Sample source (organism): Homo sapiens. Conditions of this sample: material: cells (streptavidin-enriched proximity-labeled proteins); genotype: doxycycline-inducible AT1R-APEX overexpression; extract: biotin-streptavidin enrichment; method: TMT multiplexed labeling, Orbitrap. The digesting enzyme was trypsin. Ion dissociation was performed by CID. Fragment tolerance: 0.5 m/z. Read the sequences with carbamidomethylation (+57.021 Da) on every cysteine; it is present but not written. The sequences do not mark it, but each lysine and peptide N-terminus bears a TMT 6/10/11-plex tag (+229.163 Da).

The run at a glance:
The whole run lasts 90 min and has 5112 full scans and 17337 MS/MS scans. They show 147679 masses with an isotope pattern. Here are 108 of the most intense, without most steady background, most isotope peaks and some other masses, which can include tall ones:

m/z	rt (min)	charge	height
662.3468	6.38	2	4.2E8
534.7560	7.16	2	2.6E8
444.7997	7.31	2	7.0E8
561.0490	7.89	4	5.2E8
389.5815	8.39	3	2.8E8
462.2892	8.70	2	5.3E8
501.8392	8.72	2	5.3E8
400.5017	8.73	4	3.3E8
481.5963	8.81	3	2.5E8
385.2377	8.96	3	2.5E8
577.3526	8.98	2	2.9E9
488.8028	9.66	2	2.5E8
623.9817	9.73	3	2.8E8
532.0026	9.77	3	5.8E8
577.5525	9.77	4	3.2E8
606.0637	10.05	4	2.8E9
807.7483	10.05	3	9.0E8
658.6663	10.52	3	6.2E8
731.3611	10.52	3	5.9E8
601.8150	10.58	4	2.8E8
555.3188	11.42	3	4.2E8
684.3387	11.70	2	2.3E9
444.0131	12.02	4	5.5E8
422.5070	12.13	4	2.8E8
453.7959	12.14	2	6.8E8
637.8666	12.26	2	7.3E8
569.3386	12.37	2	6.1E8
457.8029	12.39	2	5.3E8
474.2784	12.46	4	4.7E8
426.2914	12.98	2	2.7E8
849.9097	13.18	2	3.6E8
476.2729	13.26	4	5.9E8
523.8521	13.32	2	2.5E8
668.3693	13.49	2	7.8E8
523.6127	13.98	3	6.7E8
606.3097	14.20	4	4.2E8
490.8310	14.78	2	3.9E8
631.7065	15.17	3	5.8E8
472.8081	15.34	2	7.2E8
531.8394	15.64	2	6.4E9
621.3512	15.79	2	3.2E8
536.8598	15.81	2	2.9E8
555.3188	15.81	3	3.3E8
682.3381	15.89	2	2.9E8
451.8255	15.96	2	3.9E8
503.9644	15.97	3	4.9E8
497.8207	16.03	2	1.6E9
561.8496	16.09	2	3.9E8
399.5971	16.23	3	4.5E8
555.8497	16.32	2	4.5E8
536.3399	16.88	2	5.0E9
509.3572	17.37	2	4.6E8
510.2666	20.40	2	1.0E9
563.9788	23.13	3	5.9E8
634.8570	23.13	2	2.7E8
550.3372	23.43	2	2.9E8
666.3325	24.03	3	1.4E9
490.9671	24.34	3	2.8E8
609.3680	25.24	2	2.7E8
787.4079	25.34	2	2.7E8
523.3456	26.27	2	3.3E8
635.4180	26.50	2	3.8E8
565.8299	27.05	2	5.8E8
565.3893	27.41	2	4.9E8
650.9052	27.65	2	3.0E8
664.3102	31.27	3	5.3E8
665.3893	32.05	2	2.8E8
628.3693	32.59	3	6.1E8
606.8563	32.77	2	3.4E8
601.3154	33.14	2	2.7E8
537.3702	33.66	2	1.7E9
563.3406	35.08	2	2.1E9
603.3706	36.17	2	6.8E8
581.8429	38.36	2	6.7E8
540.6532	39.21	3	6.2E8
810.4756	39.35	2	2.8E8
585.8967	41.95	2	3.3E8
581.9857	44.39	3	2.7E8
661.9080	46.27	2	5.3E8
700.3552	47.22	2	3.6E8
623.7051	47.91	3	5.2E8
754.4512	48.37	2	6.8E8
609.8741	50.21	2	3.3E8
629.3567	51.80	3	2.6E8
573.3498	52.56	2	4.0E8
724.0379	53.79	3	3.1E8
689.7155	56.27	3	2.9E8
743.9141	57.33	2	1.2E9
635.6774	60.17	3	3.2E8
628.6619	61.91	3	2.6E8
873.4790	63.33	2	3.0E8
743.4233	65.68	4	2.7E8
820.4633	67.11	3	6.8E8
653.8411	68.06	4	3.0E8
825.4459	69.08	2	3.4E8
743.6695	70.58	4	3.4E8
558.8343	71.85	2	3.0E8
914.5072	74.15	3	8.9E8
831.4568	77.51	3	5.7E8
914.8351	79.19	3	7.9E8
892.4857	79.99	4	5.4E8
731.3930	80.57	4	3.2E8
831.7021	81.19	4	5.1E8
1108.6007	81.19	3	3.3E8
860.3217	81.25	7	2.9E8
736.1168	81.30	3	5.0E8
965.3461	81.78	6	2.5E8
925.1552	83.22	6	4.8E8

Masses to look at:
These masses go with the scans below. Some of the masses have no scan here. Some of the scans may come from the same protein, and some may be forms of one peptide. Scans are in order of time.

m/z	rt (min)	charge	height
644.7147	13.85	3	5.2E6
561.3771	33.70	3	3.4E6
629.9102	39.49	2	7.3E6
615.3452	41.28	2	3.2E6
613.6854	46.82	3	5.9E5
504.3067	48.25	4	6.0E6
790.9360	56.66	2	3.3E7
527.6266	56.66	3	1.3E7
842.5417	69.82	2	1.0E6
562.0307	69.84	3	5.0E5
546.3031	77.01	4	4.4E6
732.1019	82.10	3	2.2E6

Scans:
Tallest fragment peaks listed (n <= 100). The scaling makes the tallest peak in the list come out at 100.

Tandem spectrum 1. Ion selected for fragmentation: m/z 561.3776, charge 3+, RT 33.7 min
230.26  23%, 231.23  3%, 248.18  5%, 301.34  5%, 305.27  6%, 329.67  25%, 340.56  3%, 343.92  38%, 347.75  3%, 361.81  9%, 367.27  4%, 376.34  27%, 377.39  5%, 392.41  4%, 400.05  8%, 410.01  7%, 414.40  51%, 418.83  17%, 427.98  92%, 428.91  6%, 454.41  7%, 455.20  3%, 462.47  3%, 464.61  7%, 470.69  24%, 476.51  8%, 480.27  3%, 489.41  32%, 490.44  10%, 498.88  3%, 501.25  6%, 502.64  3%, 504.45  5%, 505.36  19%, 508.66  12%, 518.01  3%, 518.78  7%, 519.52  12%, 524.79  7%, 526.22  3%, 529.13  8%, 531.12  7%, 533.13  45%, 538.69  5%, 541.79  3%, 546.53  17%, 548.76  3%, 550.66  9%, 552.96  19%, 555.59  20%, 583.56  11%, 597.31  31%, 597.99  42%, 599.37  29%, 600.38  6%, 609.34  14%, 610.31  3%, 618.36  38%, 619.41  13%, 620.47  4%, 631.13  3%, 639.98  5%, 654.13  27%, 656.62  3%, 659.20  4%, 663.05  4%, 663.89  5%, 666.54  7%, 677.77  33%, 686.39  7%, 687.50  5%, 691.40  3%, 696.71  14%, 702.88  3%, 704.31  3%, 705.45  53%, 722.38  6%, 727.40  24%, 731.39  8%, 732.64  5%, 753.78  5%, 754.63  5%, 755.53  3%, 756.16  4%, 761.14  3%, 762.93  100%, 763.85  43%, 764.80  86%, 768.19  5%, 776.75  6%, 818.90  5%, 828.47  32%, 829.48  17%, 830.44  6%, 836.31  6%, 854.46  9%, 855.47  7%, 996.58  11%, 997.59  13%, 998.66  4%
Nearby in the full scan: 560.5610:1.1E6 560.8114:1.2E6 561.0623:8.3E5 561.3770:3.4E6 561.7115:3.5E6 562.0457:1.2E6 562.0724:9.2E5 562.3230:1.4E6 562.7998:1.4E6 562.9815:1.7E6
Interpretation: VKPAPLEIK, 0.99
Source protein: GRB2-associated-binding protein 1 (GAB1, Q13480)
Fragment ions:
  343.92 b2^2+
  376.34 y1
  377.39 y1 iso1
  418.83 b4-18^2+
  427.98 b4^2+
  476.51 b5^2+
  489.41 y2
  490.44 y2 iso1
  533.13 b6^2+
  555.59 parent-18^3+
  597.31 b7^2+
  618.36 y3
  619.41 y3 iso1
  654.13 b8^2+
  677.77 y8^2+
  731.39 y4
  828.47 y5
  829.48 y5 iso1
  854.46 b4
  996.58 y7

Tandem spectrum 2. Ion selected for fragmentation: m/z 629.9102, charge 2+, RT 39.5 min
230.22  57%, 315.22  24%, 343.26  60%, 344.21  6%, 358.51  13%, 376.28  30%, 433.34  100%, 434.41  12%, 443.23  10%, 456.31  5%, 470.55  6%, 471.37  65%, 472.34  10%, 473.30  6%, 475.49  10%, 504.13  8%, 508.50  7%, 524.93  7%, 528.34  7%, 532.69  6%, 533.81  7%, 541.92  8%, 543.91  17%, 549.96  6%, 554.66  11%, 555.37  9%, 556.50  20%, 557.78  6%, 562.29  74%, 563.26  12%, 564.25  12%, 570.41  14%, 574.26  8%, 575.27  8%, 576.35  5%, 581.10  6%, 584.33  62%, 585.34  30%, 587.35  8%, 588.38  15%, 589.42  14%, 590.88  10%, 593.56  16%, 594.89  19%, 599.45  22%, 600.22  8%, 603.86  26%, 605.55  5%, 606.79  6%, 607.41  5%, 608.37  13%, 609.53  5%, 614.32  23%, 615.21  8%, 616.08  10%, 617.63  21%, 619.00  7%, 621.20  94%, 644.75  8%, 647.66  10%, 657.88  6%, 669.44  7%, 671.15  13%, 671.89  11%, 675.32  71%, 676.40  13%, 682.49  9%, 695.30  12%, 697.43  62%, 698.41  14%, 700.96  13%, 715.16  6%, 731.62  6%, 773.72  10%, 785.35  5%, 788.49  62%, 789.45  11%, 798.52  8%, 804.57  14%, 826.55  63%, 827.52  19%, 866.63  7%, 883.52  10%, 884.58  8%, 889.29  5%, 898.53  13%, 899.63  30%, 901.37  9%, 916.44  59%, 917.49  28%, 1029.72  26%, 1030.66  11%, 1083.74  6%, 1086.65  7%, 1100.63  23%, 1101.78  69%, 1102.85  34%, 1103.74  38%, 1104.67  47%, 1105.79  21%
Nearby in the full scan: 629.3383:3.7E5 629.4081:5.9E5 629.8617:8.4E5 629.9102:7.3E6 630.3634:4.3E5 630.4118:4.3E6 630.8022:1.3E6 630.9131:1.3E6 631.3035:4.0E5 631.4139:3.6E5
Interpretation: LQIELGK, 0.50; else QLILEGK, 0.10; else none of these, 0.40
Fragment ions under the best match:
  315.22 a1
  343.26 b1
  376.28 y1
  433.34 y2
  434.41 y2 iso1
  443.23 a2
  471.37 b2
  472.34 b2 iso1
  528.34 y3-18
  556.50 a3
  584.33 b3
  585.34 b3 iso1
  621.20 parent-18^2+
  675.32 y4
  676.40 y4 iso1
  788.49 y5
  789.45 y5 iso1
  798.52 a5
  826.55 b5
  827.52 b5 iso1
  866.63 b6-17
  883.52 b6
  898.53 y6-18
  916.44 y6
  917.49 y6 iso1

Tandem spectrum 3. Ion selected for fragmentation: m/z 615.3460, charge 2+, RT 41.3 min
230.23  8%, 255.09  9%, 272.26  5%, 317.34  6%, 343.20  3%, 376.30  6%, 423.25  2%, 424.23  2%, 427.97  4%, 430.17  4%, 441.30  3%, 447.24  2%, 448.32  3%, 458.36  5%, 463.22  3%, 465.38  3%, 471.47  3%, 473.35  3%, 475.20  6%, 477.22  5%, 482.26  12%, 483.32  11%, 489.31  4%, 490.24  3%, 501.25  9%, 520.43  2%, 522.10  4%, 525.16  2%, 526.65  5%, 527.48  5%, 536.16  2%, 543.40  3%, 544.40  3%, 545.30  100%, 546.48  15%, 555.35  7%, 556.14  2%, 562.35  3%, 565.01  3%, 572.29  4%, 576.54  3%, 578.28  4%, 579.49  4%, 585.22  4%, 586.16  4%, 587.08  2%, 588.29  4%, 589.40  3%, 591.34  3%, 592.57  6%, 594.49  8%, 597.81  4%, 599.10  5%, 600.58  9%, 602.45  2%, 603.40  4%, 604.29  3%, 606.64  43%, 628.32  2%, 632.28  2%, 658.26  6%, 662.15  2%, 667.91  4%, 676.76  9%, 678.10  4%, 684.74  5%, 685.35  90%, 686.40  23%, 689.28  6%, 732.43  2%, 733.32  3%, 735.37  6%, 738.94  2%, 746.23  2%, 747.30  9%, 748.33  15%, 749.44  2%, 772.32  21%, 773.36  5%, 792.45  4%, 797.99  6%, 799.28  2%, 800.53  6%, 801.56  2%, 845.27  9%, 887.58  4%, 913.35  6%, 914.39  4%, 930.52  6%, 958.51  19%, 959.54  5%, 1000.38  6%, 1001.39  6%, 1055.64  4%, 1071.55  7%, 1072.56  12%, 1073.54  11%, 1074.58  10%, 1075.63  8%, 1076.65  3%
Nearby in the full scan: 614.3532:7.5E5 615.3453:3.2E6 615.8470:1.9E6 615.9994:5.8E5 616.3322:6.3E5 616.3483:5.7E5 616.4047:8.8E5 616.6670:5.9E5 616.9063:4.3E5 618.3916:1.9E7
Interpretation: SLDINWPR, 0.99
Source protein: Lethal(2) giant larvae protein homolog 1 (LLGL1, Q15334)
Fragment ions:
  255.09 y2-17
  272.26 y2
  430.17 b2
  458.36 y3
  545.30 b3
  546.48 b3 iso1
  572.29 y4
  606.64 parent-18^2+
  658.26 b4
  685.35 y5
  686.40 y5 iso1
  772.32 b5
  773.36 b5 iso1
  800.53 y6
  801.56 y6 iso1
  958.51 b6
  959.54 b6 iso1
  1055.64 b7

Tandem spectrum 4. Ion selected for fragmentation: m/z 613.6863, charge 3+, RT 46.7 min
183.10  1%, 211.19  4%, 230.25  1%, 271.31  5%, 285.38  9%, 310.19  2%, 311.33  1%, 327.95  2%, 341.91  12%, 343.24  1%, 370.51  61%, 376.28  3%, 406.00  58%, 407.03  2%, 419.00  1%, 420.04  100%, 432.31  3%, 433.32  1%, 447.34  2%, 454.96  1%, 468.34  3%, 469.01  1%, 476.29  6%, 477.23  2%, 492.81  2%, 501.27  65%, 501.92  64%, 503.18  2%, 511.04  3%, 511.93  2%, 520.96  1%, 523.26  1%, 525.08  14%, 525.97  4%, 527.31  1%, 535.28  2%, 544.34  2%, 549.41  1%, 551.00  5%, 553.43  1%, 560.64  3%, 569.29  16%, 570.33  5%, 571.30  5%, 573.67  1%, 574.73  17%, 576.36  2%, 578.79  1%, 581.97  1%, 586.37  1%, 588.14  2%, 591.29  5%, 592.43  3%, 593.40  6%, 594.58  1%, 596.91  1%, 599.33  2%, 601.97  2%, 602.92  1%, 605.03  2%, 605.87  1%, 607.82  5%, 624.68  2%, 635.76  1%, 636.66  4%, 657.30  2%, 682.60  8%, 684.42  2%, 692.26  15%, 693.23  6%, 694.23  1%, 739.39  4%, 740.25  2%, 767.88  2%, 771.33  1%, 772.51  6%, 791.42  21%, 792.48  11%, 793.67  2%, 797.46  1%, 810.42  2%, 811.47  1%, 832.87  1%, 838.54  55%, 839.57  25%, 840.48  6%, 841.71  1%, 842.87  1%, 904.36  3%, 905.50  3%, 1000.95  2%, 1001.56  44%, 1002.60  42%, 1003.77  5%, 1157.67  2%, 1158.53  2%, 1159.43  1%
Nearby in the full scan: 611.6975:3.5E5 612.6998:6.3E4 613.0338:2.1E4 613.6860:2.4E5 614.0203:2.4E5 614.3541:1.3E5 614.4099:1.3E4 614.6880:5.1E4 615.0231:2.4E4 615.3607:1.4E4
Interpretation: MAHLGVPIVTDSTLR, 0.99
Source protein: Syntaxin-binding protein 1 (STXBP1, P61764)
Fragment ions:
  285.38 b3^2+
  341.91 b4^2+
  370.51 b5^2+
  420.04 b6^2+
  432.31 b2
  433.32 b2 iso1
  468.34 b7^2+
  476.29 y4
  477.23 y4 iso1
  501.27 y9^2+
  525.08 b8^2+
  551.00 y10^2+
  569.29 b3
  574.73 b9^2+
  591.29 y5
  592.43 y5 iso1
  692.26 y6
  693.23 y6 iso1
  739.39 b5
  740.25 b5 iso1
  791.42 y7
  792.48 y7 iso1
  838.54 b6
  839.57 b6 iso1
  904.36 y8
  1001.56 y9
  1157.67 y11
  1158.53 y11 iso1

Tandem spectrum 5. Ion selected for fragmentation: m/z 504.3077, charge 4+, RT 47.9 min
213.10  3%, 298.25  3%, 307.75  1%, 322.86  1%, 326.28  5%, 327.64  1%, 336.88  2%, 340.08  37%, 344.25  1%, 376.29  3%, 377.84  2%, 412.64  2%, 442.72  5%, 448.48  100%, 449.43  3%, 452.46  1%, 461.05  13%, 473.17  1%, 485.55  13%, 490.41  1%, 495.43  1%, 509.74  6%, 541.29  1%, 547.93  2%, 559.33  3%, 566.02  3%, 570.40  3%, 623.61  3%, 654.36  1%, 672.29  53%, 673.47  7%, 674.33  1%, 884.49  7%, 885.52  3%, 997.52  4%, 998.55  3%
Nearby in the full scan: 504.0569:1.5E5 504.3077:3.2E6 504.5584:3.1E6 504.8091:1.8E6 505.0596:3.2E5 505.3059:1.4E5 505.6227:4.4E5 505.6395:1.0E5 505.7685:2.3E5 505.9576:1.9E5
Interpretation: LDTIPDIPPPRPPK, 0.99
Source protein: GRB2-associated-binding protein 1 (GAB1, Q13480)
Fragment ions:
  340.08 y7^3+
  376.29 y1
  448.48 y10^3+
  461.05 y6^2+
  547.93 b8^2+
  559.33 b3
  566.02 y8^2+
  570.40 y3
  623.61 y9^2+
  672.29 y10^2+ or b4
  884.49 b6
  885.52 b6 iso1
  997.52 b7
  998.55 b7 iso1

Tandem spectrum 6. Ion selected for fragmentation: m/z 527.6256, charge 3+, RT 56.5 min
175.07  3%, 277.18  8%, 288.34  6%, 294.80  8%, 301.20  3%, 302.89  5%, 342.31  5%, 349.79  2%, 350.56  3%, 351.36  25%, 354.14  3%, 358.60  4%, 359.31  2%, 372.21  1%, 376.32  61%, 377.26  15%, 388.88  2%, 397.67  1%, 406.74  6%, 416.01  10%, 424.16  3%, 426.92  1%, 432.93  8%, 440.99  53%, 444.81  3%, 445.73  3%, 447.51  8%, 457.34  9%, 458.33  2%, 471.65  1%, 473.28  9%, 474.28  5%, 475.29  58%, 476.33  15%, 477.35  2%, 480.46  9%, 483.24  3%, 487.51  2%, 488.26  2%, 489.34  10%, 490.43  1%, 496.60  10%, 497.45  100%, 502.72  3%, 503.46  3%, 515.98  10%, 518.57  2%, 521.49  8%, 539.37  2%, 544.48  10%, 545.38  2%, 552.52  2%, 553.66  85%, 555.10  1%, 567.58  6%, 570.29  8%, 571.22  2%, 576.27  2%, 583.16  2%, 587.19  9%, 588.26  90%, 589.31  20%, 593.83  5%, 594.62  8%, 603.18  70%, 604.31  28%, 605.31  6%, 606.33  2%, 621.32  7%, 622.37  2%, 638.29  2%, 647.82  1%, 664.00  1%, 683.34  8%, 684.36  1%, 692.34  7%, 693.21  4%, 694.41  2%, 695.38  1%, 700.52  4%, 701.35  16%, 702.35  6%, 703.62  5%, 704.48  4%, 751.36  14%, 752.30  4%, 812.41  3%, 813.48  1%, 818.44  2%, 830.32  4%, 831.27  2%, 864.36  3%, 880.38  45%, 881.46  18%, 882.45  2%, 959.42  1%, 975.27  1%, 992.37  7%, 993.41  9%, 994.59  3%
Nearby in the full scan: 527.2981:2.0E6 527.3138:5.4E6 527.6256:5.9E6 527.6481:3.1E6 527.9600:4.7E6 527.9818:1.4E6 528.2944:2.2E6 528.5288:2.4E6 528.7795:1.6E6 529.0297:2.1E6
Interpretation: DELDQFLDK, 0.90
Source protein: Ribosome biogenesis protein BOP1 (BOP1, Q14137)
Fragment ions:
  376.32 y1 or y4^2+
  416.01 b5^2+
  473.28 y2-18
  480.46 b6-18^2+
  489.34 b6^2+
  497.45 y6^2+
  587.19 b3
  603.18 b8^2+
  751.36 y4
  752.30 y4 iso1
  830.32 b5
  831.27 b5 iso1

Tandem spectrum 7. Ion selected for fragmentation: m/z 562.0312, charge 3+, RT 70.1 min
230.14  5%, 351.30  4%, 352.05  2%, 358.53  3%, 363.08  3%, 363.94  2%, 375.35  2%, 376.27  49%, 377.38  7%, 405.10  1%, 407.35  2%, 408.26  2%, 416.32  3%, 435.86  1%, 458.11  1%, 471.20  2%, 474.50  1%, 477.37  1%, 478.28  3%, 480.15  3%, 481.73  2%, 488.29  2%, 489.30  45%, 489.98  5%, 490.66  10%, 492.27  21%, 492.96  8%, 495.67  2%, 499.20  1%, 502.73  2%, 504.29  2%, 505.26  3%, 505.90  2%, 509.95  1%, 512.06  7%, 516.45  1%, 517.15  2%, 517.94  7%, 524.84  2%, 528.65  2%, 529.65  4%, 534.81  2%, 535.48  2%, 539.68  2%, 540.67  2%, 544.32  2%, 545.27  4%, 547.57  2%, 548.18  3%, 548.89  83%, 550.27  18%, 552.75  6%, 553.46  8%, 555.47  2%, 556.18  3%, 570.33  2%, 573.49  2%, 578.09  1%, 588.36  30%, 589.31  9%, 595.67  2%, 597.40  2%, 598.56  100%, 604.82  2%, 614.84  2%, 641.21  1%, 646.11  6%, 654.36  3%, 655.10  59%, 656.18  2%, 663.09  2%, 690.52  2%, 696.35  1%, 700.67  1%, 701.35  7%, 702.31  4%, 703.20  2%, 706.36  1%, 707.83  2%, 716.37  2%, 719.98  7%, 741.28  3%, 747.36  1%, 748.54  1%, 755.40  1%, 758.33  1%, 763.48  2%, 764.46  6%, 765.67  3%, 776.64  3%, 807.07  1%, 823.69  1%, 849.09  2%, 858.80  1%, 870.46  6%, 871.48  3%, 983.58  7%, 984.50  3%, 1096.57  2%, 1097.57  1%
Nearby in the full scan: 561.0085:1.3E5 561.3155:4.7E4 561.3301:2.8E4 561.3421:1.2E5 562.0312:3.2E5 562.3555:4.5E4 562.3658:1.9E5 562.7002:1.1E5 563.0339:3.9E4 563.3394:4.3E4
Interpretation: NLIGGADIIVIK, 0.99
Source protein: Rho-related BTB domain-containing protein 3 (RHOBTB3, O94955)
Fragment ions:
  376.27 y1
  377.38 y1 iso1
  489.30 y2
  548.89 b9^2+
  553.46 b3-17
  570.33 b3
  588.36 y3
  589.31 y3 iso1
  598.56 b10^2+
  655.10 b11^2+
  870.46 b7
  871.48 b7 iso1
  983.58 b8
  984.50 b8 iso1
  1096.57 b9
  1097.57 b9 iso1

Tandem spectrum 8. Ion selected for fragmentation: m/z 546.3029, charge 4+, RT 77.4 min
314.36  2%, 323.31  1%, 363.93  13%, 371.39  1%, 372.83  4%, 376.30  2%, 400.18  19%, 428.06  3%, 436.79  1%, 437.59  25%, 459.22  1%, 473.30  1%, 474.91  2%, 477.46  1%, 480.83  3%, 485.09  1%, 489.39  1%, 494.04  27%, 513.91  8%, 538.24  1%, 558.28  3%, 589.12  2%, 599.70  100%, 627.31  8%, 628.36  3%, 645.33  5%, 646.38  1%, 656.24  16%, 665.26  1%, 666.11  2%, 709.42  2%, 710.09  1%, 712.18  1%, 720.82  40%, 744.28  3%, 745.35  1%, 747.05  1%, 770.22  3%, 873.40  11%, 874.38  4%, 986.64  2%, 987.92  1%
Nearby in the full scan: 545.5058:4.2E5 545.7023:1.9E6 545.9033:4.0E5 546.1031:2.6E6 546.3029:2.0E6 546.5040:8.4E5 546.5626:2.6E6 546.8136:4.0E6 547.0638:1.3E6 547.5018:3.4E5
Interpretation: unidentified

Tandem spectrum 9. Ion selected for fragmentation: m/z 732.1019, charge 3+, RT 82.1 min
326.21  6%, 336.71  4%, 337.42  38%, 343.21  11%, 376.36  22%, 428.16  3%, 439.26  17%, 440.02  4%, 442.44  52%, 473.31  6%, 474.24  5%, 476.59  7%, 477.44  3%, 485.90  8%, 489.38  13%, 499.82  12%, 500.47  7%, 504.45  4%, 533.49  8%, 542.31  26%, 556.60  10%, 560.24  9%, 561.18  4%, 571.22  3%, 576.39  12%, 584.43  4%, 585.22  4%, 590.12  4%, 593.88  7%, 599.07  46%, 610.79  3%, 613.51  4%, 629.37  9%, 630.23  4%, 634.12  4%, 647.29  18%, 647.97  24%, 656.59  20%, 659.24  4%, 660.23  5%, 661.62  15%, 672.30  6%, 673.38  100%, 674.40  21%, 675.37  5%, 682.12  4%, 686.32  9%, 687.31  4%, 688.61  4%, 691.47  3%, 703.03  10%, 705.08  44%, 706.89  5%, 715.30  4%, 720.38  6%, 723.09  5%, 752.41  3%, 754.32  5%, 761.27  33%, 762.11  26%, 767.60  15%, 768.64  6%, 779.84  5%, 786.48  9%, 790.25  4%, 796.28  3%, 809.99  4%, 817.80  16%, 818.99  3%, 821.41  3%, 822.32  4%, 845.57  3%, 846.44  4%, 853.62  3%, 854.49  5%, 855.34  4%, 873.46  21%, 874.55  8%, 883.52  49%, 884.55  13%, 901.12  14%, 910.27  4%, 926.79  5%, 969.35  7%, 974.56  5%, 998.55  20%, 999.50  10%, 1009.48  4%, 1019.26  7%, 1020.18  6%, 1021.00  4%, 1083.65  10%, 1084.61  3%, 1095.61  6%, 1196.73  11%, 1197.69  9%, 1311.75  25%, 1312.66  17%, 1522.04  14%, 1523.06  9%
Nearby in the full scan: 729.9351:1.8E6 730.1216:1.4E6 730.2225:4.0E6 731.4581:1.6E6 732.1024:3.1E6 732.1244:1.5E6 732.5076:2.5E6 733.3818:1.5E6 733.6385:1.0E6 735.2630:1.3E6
Interpretation: IPMTNSPLLDPLPSLK, 0.99
Source protein: Netrin receptor UNC5B (UNC5B, Q8IZJ1)
Fragment ions:
  337.42 y4^2+
  343.21 b1
  376.36 y1
  442.44 y6^2+
  485.90 b7^2+
  489.38 y2
  499.82 y7^2+
  533.49 b8-18^2+
  542.31 b8^2+
  556.60 y8^2+
  576.39 y3
  599.07 b9^2+
  647.29 b10-18^2+
  656.59 b10^2+
  661.62 y10^2+
  672.30 b4
  673.38 y4
  674.40 y4 iso1
  705.08 y11^2+ or b11^2+
  761.27 b12^2+
  786.48 y5
  809.99 b13^2+
  853.62 b14^2+
  873.46 b6
  874.55 b6 iso1
  883.52 y6
  884.55 y6 iso1
  901.12 b15-18^2+
  998.55 y7
  999.50 y7 iso1
  1083.65 b8
  1084.61 b8 iso1
  1196.73 b9
  1197.69 b9 iso1
  1311.75 b10
  1312.66 b10 iso1

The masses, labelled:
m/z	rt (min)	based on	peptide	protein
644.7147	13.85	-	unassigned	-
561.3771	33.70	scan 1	VKPAPLEIK	GAB1
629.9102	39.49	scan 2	LQIELGK (only a guess)	-
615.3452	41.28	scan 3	SLDINWPR	LLGL1
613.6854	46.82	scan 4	MAHLGVPIVTDSTLR	STXBP1
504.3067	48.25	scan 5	LDTIPDIPPPRPPK	GAB1
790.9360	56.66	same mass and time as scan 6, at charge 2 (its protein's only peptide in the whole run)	DELDQFLDK	BOP1 (rests on one peptide)
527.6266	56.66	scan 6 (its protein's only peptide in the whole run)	DELDQFLDK	BOP1 (rests on one peptide)
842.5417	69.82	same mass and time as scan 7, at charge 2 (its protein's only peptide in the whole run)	NLIGGADIIVIK	RHOBTB3 (rests on one peptide)
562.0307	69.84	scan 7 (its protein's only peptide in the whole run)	NLIGGADIIVIK	RHOBTB3 (rests on one peptide)
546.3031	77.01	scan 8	unassigned	-
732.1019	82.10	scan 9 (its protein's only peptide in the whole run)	IPMTNSPLLDPLPSLK	UNC5B (rests on one peptide)

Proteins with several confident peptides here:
- Scans 1 and 5: 2 peptides of GRB2-associated-binding protein 1 (GAB1, Q13480). These scans cover residues 334-347 and 529-537 of its 694 residues.